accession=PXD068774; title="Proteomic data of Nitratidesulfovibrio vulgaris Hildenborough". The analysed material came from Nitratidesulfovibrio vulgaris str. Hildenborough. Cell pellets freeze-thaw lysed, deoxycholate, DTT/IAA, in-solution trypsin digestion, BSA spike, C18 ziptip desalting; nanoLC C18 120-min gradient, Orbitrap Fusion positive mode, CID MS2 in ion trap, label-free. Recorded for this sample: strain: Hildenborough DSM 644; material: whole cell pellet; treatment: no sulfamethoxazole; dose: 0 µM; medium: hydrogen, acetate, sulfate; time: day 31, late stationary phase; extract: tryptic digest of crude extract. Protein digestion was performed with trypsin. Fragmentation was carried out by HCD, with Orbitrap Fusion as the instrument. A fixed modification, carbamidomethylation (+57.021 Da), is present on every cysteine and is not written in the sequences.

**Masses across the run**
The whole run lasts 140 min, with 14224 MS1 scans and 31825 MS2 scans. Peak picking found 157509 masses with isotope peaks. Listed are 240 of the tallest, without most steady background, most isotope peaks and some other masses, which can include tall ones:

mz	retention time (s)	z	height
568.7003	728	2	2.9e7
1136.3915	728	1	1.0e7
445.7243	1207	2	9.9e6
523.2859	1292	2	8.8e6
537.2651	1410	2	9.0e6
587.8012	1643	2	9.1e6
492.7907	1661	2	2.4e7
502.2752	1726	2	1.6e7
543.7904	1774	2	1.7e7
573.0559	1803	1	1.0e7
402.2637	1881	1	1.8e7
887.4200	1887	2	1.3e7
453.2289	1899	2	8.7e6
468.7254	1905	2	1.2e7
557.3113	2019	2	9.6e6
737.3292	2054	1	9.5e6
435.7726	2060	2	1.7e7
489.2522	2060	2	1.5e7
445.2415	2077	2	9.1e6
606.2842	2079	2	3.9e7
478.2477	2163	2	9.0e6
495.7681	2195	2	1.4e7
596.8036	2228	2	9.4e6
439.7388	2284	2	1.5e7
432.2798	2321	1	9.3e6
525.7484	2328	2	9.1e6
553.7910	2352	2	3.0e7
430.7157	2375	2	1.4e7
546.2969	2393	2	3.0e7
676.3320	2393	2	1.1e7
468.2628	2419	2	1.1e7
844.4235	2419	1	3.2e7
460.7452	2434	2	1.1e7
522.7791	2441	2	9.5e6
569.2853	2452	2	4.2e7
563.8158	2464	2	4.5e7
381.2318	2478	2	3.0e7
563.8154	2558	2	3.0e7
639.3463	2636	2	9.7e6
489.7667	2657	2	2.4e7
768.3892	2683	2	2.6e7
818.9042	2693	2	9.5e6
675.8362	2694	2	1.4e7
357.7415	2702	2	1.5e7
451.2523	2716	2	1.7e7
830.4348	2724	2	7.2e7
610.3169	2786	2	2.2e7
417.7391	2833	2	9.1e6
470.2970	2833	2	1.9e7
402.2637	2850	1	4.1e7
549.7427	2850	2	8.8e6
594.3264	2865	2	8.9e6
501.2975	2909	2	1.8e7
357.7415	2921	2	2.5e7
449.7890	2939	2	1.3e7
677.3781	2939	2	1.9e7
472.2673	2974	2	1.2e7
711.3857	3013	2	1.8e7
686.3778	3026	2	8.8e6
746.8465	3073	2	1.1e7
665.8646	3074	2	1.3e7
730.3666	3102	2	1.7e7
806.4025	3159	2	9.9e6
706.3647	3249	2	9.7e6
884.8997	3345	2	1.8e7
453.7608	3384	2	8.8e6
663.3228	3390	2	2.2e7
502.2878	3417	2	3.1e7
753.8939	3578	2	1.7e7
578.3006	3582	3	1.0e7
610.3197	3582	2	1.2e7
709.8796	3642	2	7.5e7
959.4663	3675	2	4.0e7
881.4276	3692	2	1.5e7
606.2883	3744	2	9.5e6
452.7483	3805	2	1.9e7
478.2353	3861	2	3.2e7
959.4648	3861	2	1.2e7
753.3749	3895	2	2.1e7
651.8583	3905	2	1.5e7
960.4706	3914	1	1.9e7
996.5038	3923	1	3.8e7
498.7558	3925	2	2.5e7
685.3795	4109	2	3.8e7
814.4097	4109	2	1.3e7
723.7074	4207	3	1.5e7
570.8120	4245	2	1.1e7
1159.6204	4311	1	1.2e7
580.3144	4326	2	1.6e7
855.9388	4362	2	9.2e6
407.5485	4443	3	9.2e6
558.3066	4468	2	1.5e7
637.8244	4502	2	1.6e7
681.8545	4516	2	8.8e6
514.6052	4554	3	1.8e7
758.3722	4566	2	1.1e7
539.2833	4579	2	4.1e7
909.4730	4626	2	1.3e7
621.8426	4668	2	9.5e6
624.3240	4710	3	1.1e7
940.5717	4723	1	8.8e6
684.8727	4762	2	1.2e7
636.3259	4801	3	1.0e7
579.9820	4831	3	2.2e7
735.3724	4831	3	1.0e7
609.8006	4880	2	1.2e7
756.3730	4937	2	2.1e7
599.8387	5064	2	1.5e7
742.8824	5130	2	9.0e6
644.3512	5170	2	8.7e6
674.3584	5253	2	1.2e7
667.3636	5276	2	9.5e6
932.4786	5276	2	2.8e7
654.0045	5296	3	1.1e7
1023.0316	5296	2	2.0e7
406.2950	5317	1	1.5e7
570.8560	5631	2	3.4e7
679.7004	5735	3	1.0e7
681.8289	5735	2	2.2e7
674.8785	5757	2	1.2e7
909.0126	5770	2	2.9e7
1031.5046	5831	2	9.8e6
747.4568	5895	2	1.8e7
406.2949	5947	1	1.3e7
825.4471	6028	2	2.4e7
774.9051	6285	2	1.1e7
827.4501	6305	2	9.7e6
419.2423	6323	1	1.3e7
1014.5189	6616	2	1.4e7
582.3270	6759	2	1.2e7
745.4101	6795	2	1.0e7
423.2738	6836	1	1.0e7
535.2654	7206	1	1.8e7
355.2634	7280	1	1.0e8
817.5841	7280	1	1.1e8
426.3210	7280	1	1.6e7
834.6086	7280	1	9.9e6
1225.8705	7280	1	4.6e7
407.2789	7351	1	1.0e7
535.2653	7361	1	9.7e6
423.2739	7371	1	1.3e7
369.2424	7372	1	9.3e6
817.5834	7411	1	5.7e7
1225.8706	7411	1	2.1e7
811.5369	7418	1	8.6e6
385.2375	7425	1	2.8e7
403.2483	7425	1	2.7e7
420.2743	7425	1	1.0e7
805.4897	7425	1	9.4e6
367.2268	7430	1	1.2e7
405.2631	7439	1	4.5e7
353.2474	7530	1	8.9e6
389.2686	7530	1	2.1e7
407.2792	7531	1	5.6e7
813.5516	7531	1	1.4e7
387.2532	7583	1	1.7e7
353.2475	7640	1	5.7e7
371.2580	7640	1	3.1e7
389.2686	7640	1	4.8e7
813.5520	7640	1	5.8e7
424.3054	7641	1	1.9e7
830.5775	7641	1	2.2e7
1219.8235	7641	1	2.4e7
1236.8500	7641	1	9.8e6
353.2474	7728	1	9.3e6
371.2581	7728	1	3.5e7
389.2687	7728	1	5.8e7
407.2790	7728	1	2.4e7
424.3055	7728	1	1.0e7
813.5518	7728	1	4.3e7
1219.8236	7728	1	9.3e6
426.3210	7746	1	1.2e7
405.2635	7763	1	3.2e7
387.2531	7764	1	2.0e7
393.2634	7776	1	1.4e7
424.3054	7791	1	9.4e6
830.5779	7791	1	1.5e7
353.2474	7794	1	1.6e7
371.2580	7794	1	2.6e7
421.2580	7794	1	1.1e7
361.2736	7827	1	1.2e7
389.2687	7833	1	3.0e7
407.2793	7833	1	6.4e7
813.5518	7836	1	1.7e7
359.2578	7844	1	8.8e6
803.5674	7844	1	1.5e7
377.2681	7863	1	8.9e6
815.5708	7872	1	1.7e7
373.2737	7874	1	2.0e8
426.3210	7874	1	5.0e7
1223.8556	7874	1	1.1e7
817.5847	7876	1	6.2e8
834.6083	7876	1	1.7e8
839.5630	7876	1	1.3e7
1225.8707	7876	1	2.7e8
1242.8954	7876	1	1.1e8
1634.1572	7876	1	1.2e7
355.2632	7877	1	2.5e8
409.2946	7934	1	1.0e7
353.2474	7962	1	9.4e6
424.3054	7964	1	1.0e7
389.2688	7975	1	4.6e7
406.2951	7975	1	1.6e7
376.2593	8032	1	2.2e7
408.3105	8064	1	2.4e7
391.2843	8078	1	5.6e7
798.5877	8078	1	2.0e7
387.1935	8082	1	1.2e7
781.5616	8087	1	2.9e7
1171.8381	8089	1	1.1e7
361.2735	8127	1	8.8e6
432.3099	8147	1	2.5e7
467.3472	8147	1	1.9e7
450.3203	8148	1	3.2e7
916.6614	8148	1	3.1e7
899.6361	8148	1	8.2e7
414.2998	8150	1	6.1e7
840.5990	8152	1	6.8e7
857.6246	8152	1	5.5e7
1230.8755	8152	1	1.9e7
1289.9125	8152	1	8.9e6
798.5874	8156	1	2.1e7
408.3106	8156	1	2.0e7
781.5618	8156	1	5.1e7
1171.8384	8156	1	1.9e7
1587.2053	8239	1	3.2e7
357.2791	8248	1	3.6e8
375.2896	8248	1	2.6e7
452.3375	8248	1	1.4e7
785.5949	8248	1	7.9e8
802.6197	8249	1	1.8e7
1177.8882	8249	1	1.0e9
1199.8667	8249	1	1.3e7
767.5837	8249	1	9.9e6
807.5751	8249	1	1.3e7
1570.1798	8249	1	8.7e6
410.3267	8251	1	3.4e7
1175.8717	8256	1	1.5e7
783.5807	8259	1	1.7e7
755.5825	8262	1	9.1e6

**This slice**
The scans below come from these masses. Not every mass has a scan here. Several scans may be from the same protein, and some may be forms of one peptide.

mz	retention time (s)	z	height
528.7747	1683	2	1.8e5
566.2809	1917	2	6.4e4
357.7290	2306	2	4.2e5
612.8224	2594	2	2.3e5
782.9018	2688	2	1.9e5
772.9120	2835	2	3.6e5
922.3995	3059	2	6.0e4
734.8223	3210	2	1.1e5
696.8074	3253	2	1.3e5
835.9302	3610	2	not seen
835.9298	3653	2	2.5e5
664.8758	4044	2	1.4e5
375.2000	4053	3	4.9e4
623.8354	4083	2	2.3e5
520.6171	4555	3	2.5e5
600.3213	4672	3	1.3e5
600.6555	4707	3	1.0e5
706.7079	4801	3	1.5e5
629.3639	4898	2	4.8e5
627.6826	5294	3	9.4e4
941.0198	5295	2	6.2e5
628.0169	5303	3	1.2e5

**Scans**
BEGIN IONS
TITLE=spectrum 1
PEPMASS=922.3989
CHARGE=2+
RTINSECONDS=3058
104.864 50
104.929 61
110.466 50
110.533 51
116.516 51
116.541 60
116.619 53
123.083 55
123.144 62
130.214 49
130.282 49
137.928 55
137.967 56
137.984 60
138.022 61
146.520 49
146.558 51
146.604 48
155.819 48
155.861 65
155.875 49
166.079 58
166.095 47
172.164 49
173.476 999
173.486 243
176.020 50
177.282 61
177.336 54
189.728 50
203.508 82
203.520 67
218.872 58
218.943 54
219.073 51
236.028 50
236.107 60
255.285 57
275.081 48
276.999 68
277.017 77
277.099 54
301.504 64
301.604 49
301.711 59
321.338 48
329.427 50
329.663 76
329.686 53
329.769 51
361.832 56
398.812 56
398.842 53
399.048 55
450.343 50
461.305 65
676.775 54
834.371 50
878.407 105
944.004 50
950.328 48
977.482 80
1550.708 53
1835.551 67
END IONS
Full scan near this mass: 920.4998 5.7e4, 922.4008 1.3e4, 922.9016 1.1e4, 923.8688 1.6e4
Sequence: CNFTNTEVGPDDYVGR
How sure: 60%
Not ruled out: anything else [40%]
Annotation: 878.407 [y8]; 977.482 [y9 +V]; 275.081 [b2 +CN]

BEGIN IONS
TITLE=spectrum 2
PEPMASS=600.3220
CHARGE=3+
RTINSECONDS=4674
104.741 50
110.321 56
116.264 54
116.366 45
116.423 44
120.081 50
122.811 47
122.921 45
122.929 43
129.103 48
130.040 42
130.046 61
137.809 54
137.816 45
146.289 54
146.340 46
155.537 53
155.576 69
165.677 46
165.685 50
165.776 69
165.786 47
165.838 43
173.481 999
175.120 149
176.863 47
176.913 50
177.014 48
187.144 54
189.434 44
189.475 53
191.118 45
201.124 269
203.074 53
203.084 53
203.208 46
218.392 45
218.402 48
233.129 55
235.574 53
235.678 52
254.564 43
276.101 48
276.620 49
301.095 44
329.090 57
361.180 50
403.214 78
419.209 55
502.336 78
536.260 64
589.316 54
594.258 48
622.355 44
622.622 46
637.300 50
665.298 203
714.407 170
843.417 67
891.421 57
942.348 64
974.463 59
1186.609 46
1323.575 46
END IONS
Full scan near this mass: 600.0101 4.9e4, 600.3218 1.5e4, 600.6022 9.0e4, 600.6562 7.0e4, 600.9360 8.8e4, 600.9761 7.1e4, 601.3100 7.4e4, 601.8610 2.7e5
Sequence: KACQLIADNADPTLIR
How sure: 60%
Not ruled out: anything else [40%]
Annotation: 175.120 [y1 +R]; 502.336 [y4 +TLI]; 714.407 [b6]

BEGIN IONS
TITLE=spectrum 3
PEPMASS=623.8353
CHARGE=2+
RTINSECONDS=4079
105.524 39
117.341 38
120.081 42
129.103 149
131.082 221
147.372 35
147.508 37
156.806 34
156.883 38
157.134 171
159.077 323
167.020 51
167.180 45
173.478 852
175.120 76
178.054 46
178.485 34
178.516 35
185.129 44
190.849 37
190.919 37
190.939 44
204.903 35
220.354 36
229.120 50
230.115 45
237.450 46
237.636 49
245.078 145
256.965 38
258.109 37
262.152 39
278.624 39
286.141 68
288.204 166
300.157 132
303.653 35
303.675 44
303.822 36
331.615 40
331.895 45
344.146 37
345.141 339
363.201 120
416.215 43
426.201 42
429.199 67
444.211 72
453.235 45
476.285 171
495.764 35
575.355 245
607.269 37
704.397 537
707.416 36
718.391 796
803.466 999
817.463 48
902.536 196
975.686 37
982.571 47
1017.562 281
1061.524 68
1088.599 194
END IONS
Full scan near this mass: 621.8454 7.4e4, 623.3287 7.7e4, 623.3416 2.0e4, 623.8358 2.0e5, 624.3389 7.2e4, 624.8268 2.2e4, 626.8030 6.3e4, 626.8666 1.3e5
Sequence: SAADVVEVLTSR
How sure: 99%
Annotation: 175.120 [y1 +R]; 262.152 [y2 +S]; 363.201 [y3 +T]; 476.285 [y4 +L]; 575.355 [y5 +V]; 704.397 [y6 +E]; 803.466 [y7 +V]; 902.536 [y8 +V]; 1017.562 [y9 +D]; 1088.599 [y10 +A]; 159.077 [b2 +SA]; 230.115 [b3 +A]; 345.141 [b4 +D]; 444.211 [b5 +V]; 426.201 [b5-H2O]; 131.082 [a2]; 416.215 [a5]; 229.120 [internal VE]; 258.109 [internal AAD]; 286.141 [internal ADV]
Probably co-isolated: ALDEVPAFDLR, charge 2, m/z 623.33; its peaks: 185.129 [b2]; 288.204 [y2]; 300.157 [b3]; 429.199 [b4]; 718.391 [y6]; 817.463 [y7]

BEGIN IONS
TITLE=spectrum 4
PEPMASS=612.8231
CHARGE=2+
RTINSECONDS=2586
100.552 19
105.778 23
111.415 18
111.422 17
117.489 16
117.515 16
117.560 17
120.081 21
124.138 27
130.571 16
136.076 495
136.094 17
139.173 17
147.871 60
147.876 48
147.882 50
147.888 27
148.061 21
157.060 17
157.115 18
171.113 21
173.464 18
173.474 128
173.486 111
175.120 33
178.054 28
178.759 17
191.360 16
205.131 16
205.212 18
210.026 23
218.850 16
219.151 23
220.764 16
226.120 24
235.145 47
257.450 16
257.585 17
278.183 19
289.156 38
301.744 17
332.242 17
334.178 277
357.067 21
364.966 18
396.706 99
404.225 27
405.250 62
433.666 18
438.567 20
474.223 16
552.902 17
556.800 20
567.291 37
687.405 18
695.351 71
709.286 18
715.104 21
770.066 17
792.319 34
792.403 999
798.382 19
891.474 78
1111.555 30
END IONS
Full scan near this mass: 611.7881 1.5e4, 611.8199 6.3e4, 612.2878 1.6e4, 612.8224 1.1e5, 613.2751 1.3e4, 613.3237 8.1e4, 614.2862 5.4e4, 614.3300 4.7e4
Sequence: IGYVPQYTGAR
How sure: 99%
Annotation: 175.120 [y1 +R]; 404.225 [y4 +TGA]; 567.291 [y5 +Y]; 695.351 [y6 +Q]; 792.403 [y7 +P]; 396.706 [y7^2]; 891.474 [y8 +V]; 1111.555 [y10 +GY]; 171.113 [b2 +IG]; 334.178 [b3 +Y]; 226.120 [internal PQ]; 136.076 [imm(Y)]

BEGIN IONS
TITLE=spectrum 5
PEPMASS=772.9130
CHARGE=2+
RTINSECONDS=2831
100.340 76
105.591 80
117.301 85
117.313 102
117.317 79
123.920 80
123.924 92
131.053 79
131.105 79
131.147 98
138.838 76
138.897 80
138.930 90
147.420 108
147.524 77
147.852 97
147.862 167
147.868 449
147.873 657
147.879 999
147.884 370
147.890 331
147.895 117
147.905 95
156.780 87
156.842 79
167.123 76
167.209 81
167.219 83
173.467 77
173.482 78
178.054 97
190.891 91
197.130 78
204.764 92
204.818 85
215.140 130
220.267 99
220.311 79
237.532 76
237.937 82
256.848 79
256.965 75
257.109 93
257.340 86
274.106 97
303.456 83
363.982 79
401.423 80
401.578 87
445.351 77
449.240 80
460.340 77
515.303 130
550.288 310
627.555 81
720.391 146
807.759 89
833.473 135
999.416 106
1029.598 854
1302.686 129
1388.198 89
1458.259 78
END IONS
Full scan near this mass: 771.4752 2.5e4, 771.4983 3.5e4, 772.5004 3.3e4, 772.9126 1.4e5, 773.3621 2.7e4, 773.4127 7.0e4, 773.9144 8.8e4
Sequence: ELSGEPVIAVTGTSGK
How sure: 90%
Annotation: 449.240 [y5]; 550.288 [y6 +T]; 720.391 [y8 +AV]; 833.473 [y9 +I]; 1029.598 [y11 +PV]; 515.303 [y11^2]; 1302.686 [y14 +SGE]; 215.140 [a2]; 274.106 [internal SGE]

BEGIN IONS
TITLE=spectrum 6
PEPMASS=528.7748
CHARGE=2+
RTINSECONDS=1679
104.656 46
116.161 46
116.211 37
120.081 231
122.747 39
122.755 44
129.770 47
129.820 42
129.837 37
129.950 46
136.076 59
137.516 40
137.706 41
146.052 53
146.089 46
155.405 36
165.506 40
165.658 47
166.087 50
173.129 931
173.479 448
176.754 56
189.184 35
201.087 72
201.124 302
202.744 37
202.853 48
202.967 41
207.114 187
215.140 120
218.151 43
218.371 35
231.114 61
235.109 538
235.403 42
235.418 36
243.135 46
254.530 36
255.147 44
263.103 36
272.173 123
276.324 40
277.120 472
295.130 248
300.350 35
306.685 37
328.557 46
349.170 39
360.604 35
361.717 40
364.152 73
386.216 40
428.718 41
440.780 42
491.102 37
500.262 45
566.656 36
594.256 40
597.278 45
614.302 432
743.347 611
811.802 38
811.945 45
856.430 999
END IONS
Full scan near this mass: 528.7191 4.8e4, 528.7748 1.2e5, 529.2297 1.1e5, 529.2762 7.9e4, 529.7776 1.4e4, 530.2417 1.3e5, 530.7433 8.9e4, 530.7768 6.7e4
Sequence: SILENNNPR
How sure: 99%
Annotation: 272.173 [y2 +PR]; 386.216 [y3 +N]; 500.262 [y4 +N]; 614.302 [y5 +N]; 743.347 [y6 +E]; 856.430 [y7 +L]; 428.718 [y7^2]; 201.124 [b2 +SI]; 255.147 [y2-NH3]; 597.278 [y5-NH3]; 173.129 [a2]; 215.140 [internal LE-CO]; 243.135 [internal LE]

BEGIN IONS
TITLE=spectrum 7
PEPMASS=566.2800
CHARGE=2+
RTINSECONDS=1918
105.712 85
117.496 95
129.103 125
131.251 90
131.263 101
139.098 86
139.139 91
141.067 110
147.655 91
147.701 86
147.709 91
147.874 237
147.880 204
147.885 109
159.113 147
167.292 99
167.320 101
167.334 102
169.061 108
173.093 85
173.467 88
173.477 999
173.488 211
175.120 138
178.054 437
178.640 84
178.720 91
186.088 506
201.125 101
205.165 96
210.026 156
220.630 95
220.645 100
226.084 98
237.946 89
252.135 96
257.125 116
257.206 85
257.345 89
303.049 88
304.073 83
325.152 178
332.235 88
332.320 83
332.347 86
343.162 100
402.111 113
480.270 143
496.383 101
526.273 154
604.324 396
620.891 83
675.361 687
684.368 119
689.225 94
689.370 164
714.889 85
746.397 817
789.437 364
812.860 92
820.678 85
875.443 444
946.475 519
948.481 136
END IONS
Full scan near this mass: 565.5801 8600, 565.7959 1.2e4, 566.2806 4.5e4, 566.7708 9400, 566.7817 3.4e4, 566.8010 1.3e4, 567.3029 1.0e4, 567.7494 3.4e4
Sequence: ANAEAAWTAAR
How sure: 99%
Annotation: 175.120 [y1 +R]; 604.324 [y5]; 675.361 [y6 +A]; 746.397 [y7 +A]; 875.443 [y8 +E]; 946.475 [y9 +A]; 186.088 [b2 +AN]; 257.125 [b3 +A]; 169.061 [b2-NH3]; 343.162 [internal AEAA]

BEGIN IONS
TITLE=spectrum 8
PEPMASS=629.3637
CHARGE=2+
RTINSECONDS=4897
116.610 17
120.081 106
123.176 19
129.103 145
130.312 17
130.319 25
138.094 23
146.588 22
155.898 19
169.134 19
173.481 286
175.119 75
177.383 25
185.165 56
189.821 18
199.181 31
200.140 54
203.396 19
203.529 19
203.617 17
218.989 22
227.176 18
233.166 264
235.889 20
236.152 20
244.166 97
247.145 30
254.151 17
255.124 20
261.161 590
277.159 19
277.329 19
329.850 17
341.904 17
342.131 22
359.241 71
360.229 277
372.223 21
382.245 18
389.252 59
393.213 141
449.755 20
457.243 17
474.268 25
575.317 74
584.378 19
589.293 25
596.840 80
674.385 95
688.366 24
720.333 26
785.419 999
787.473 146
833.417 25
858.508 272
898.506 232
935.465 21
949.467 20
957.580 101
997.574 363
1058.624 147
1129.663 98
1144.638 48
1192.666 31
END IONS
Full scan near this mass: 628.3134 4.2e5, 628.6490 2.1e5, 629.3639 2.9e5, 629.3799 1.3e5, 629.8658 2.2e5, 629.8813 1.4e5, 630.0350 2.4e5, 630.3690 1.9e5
Sequence: IFVLPVDDAIR
How sure: 99%
Annotation: 175.119 [y1 +R]; 359.241 [y3 +AI]; 474.268 [y4 +D]; 589.293 [y5 +D]; 688.366 [y6 +V]; 785.419 [y7 +P]; 393.213 [y7^2]; 898.506 [y8 +L]; 449.755 [y8^2]; 997.574 [y9 +V]; 1144.638 [y10 +F]; 261.161 [b2 +IF]; 360.229 [b3 +V]; 457.243 [y4-NH3]; 233.166 [a2]; 247.145 [internal FV]; 120.081 [imm(F)]
Probably co-isolated: KATVALVADTLR, charge 2, m/z 629.38; its peaks: 200.140 [b2]; 389.252 [y3]; 575.317 [y5]; 584.378 [b6]; 674.385 [y6]; 787.473 [y7]; 858.508 [y8]; 957.580 [y9]; 1058.624 [y10]; 1129.663 [y11]

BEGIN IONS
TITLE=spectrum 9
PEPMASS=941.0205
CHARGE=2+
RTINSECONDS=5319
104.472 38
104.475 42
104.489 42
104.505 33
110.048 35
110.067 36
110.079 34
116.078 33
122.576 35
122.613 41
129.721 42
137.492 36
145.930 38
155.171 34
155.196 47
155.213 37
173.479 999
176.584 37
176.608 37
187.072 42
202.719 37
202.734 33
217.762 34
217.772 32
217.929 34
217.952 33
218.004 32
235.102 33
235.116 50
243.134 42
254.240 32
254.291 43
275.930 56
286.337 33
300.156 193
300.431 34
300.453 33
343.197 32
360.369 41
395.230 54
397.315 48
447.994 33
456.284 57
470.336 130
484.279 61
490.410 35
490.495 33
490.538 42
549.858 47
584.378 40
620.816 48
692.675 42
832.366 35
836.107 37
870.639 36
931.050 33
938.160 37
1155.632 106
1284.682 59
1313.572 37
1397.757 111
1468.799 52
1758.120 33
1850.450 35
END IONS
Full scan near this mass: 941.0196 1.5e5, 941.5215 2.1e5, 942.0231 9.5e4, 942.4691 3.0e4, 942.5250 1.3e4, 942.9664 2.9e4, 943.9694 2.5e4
Sequence: EGIIALENVQTENPLIK
How sure: 99%
Annotation: 470.336 [y4]; 584.378 [y5 +N]; 1155.632 [y10]; 1284.682 [y11 +E]; 1397.757 [y12 +L]; 1468.799 [y13 +A]; 187.072 [b2 +EG]; 300.156 [b3 +I]; 484.279 [b5 +IA]; 395.230 [b4-H2O]; 456.284 [a5]

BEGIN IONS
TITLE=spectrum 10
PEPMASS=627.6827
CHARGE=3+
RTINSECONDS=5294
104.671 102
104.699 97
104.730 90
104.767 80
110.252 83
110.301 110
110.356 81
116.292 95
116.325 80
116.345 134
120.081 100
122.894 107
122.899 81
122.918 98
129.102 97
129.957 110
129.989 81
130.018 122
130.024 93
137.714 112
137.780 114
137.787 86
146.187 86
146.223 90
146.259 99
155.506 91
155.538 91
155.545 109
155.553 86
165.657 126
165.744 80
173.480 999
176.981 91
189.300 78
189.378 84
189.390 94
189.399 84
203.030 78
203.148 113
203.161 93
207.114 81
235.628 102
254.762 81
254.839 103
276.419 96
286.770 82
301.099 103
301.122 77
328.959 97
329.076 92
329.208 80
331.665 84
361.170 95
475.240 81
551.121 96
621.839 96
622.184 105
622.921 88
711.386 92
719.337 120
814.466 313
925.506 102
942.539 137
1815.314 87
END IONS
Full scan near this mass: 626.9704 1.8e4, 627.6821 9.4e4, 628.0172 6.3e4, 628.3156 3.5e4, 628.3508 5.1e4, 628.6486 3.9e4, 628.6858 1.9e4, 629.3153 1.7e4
Sequence: EGIIALENVQTENPLIK
How sure: 60%
Not ruled out: anything else [40%]
Annotation: 814.466 [y7]; 942.539 [y8 +Q]; 129.102 [y1-H2O]; 925.506 [y8-NH3]

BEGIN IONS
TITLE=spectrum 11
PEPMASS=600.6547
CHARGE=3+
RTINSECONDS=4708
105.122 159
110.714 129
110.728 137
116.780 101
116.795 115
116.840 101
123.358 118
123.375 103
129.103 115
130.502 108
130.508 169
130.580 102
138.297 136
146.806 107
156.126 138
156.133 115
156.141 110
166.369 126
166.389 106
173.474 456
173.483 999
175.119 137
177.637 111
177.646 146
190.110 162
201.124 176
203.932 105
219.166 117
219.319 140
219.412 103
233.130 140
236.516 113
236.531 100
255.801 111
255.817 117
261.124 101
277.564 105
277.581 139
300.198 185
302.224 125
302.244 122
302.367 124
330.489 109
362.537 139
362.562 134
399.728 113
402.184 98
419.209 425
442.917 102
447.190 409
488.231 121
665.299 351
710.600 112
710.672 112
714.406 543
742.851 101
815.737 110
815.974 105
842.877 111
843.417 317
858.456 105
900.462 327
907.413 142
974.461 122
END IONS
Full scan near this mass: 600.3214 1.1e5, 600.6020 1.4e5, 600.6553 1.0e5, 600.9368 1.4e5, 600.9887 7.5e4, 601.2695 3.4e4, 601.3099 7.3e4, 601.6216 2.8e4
Sequence: KACQLIADNADPTLIR at M+1
How sure: 70%
Not ruled out: anything else [30%]
Annotation: 175.119 [y1 +R]; 300.198 [y5^2]; 488.231 [b4]; 900.462 [b8]

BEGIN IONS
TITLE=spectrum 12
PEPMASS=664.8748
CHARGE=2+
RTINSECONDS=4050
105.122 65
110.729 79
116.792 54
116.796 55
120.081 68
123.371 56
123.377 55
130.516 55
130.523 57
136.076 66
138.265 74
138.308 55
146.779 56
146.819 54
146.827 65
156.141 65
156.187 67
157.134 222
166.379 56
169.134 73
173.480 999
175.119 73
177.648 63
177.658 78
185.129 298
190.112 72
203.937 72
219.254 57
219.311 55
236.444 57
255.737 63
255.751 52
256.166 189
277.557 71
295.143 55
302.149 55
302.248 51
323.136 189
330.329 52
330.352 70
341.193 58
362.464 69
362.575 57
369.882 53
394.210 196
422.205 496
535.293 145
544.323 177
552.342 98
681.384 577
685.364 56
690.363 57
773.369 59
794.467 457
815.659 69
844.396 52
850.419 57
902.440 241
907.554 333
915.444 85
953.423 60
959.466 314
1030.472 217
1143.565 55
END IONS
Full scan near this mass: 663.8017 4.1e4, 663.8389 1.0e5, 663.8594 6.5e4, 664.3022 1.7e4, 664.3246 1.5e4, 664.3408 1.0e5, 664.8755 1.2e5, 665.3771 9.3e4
Sequence: [Gln->pyro-Glu]-QNPVLLHNLAAR
How sure: 99%
Annotation: 175.119 [y1 +R]; 544.323 [y5]; 681.384 [y6 +H]; 341.193 [y6^2]; 794.467 [y7 +L]; 907.554 [y8 +L]; 552.342 [y10^2 +PV]; 323.136 [b3 +[Gln->pyro-Glu]-QNP]; 422.205 [b4 +V]; 535.293 [b5 +L]; 295.143 [a3]; 394.210 [a4]; 256.166 [internal LAA]

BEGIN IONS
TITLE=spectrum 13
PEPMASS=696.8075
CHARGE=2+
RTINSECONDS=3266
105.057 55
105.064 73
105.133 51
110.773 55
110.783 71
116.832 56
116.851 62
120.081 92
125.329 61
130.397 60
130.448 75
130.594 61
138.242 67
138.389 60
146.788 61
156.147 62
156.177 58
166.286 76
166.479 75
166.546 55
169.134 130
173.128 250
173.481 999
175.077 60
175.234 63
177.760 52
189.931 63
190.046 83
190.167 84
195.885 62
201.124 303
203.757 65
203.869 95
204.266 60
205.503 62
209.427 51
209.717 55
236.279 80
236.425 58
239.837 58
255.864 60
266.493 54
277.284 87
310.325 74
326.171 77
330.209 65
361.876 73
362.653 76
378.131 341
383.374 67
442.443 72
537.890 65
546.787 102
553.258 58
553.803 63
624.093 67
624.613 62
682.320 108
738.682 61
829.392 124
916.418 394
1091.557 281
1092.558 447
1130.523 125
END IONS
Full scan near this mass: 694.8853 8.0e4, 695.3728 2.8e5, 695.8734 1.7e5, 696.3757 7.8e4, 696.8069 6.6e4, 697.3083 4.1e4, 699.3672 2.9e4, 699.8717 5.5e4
Sequence: FDDVSFAYGESR
How sure: 90%
Annotation: 682.320 [y6]; 829.392 [y7 +F]; 916.418 [y8 +S]; 1130.523 [y10 +DV]; 378.131 [b3 +FDD]; 120.081 [imm(F)]

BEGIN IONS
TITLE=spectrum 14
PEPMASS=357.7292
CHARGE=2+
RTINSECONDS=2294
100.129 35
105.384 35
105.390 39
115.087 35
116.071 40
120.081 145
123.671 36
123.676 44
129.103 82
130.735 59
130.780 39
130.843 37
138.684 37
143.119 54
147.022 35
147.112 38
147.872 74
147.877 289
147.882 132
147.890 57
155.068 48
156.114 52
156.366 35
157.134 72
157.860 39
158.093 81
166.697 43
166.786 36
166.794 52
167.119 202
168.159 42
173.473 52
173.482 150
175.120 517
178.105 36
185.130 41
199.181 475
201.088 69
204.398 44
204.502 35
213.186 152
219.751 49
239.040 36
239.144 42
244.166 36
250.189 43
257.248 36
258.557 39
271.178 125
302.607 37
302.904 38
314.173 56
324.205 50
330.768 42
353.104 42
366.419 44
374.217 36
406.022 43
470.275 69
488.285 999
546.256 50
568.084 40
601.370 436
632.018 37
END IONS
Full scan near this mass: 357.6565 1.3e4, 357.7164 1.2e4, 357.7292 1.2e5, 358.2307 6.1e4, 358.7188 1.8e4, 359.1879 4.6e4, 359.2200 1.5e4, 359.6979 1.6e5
Sequence: unidentified

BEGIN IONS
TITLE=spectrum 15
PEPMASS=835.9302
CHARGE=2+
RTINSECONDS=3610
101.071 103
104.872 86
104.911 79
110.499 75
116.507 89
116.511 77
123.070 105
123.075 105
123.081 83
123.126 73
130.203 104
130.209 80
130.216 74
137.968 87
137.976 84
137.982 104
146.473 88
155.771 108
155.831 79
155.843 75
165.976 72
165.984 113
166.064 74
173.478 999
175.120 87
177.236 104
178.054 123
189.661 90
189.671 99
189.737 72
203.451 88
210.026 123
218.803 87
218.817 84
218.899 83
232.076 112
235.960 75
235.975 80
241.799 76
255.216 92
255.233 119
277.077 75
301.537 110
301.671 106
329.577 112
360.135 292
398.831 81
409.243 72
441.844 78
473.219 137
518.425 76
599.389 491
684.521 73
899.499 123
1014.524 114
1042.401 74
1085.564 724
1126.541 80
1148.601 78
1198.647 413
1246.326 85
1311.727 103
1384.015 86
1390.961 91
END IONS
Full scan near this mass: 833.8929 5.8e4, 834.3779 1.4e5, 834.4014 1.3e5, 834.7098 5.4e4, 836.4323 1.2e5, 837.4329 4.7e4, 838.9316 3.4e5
Sequence: ACQLIADNADPTLIR
How sure: 99%
Annotation: 175.120 [y1 +R]; 599.389 [y5]; 899.499 [y8 +NAD]; 1014.524 [y9 +D]; 1085.564 [y10 +A]; 1198.647 [y11 +I]; 1311.727 [y12 +L]; 232.076 [b2 +AC]; 360.135 [b3 +Q]; 473.219 [b4 +L]; 101.071 [imm(Q)]

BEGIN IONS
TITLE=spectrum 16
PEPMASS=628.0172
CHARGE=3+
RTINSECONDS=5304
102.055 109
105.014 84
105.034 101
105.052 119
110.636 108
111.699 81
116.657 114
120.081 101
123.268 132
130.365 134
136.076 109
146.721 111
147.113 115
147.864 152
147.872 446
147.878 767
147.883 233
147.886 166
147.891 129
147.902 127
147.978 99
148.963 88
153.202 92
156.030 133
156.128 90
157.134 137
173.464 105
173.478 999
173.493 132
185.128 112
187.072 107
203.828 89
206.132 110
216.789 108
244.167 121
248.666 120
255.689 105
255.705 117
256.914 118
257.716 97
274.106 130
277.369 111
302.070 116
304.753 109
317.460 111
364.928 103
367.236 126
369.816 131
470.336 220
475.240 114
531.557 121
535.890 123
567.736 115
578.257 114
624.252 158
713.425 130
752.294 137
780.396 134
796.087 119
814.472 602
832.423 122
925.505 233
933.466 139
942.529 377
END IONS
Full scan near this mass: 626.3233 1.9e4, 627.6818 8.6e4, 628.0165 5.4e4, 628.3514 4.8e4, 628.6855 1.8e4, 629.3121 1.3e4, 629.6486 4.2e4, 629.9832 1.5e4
Sequence: EGIIALENVQTENPLIK at M+1
How sure: 90%
Annotation: 147.113 [y1 +K]; 470.336 [y4 +PLI]; 713.425 [y6 +EN]; 814.472 [y7 +T]; 942.529 [y8 +Q]; 187.072 [b2 +EG]; 925.505 [y8-NH3]; 102.055 [a1]

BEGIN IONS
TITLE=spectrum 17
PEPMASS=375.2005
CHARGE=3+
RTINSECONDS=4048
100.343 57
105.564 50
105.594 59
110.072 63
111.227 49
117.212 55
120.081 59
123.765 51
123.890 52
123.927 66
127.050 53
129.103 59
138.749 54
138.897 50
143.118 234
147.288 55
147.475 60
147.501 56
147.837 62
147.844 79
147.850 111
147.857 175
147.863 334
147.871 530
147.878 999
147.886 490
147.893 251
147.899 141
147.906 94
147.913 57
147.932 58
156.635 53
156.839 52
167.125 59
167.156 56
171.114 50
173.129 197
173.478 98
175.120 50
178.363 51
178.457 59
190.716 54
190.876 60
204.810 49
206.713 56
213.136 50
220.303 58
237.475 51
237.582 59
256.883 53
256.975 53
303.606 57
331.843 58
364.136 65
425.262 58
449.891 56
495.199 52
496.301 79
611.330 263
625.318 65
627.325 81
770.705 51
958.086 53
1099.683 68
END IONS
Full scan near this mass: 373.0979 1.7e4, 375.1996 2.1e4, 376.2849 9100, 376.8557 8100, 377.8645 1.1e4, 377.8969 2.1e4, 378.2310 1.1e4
Sequence: DGGLAVDAHLR
How sure: 90%
Annotation: 175.120 [y1 +R]; 425.262 [y3 +HL]; 213.136 [y3^2]; 496.301 [y4 +A]; 611.330 [y5 +D]; 110.072 [imm(H)]

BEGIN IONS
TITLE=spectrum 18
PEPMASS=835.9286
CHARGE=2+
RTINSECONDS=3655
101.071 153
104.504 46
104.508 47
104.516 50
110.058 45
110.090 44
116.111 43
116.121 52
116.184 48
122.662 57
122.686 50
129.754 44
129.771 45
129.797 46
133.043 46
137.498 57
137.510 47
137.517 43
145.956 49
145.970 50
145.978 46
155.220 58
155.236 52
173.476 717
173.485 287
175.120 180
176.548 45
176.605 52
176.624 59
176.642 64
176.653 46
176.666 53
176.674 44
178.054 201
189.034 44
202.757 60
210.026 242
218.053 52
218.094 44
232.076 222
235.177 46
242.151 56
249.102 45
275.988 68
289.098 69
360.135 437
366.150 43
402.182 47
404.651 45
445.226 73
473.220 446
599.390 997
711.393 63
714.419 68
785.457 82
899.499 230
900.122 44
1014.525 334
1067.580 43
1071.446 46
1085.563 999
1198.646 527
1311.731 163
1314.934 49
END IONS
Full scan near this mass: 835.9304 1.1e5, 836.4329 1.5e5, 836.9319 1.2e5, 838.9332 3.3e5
Same precursor as scan 15. The peaks in common include scan 15's b4, y1, y5, y8, y9, y10, y11 and y12.
Sequence: ACQLIADNADPTLIR
How sure: 99%
Annotation: 175.120 [y1 +R]; 599.390 [y5]; 714.419 [y6 +D]; 785.457 [y7 +A]; 899.499 [y8 +N]; 1014.525 [y9 +D]; 1085.563 [y10 +A]; 1198.646 [y11 +I]; 1311.731 [y12 +L]; 232.076 [b2 +AC]; 360.135 [b3 +Q]; 473.220 [b4 +L]; 711.393 [y13-H2O^2]; 445.226 [a4]; 242.151 [internal QL]; 289.098 [internal CQ]; 402.182 [internal CQL]; 101.071 [imm(Q)]; 133.043 [imm(C(cam))]

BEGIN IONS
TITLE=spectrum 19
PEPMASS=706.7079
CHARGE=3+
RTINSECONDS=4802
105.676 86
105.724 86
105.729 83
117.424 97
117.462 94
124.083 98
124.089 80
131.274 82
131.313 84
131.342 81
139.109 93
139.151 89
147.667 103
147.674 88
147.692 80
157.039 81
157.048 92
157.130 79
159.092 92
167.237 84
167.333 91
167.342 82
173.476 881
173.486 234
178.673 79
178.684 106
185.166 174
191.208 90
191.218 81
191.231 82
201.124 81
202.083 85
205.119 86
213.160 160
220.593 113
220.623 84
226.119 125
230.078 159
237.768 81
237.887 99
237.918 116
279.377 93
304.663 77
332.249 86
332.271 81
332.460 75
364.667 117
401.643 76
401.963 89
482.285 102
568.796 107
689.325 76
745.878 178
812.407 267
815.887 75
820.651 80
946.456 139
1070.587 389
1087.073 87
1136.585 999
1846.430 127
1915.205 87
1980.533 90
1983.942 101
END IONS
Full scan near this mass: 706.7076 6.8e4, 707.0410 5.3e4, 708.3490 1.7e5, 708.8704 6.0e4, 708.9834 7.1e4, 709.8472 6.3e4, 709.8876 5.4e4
Sequence: LVVATGSPAWPQVGASDIGHR
How sure: 90%
Annotation: 482.285 [y4]; 812.407 [y8]; 1136.585 [y11 +PQV]; 568.796 [y11^2]; 745.878 [y14^2 +PAW]; 213.160 [b2 +LV]; 185.166 [a2]; 159.092 [imm(W)]

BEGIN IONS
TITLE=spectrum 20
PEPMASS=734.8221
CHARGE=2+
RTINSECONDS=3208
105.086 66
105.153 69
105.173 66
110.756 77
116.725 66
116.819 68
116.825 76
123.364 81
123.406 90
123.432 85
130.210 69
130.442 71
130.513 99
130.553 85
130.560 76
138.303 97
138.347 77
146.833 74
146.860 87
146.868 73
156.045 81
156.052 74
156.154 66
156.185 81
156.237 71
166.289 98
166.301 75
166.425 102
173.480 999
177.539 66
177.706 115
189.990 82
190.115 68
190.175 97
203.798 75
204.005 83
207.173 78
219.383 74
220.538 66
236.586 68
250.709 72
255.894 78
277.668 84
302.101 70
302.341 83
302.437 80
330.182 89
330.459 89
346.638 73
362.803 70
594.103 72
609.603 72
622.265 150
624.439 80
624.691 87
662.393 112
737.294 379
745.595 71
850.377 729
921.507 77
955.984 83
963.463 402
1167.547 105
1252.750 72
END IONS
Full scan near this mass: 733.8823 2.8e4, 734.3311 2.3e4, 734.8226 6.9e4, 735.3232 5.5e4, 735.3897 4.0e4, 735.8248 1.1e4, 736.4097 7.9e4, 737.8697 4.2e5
Sequence: DADGFIIDCEGTR
How sure: 90%
Annotation: 622.265 [y5]; 737.294 [y6 +D]; 850.377 [y7 +I]; 963.463 [y8 +I]; 1167.547 [y10 +GF]; 302.101 [b3 +DAD]

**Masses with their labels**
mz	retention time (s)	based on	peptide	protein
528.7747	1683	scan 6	SILENNNPR	motA-2
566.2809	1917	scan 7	ANAEAAWTAAR	murD
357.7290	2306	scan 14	unlabelled	-
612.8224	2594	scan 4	IGYVPQYTGAR	Cation ABC transporter, ATP-binding protein, putative (Q72CE1)
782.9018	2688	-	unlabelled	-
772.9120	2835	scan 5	ELSGEPVIAVTGTSGK	murD
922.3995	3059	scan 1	CNFTNTEVGPDDYVGR (uncertain)	HI0933 family protein (Q729W3), if the peptide is right
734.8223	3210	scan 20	DADGFIIDCEGTR	HI0933 family protein (Q729W3)
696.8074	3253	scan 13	FDDVSFAYGESR	Cation ABC transporter, ATP-binding protein, putative (Q72CE1)
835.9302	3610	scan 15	ACQLIADNADPTLIR	motA-2
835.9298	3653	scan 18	ACQLIADNADPTLIR	motA-2
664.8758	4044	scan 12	[Gln->pyro-Glu]-QNPVLLHNLAAR	Pyridine nucleotide-disulfide oxidoreductase (Q72AL8)
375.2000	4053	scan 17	DGGLAVDAHLR	Pyridine nucleotide-disulfide oxidoreductase (Q72AL8)
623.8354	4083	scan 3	SAADVVEVLTSR	HI0933 family protein (Q729W3)
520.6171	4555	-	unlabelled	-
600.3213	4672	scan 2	KACQLIADNADPTLIR (uncertain)	motA-2, if the peptide is right
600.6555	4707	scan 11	KACQLIADNADPTLIR at M+1 (uncertain)	motA-2, if the peptide is right
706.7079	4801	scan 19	LVVATGSPAWPQVGASDIGHR	HI0933 family protein (Q729W3)
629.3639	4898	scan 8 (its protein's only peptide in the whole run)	IFVLPVDDAIR	glnB-1 (rests on one peptide)
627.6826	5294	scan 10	EGIIALENVQTENPLIK (uncertain)	motA-2, if the peptide is right
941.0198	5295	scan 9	EGIIALENVQTENPLIK	motA-2
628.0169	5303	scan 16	EGIIALENVQTENPLIK at M+1	motA-2

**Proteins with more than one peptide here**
- Scans 3, 19 and 20: 3 peptides of HI0933 family protein (DVU_2234, Q729W3). These scans cover residues 107-118, 138-150 and 156-176 of its 389 residues. Scan 1 may belong here too.
- Scans 4 and 13: 2 peptides of Cation ABC transporter, ATP-binding protein, putative (DVU_1342, Q72CE1). These scans cover residues 14-25 and 82-92 of its 268 residues.
- Scans 5 and 7: 2 peptides of UDP-N-acetylmuramoylalanine--D-glutamate ligase (murD, Q728U6). These scans cover residues 114-129 and 266-276 of its 433 residues.
- Scans 6, 9, 15, 16 and 18: 3 peptides of Chemotaxis protein MotA (motA-2, Q729W8). These scans cover residues 90-106, 108-122 and 224-232 of its 253 residues. Scans 2, 10 and 11 may belong here too.
- Scans 12 and 17: 2 peptides of Pyridine nucleotide-disulfide oxidoreductase (DVU_1974, Q72AL8). These scans cover residues 257-267 and 298-309 of its 367 residues.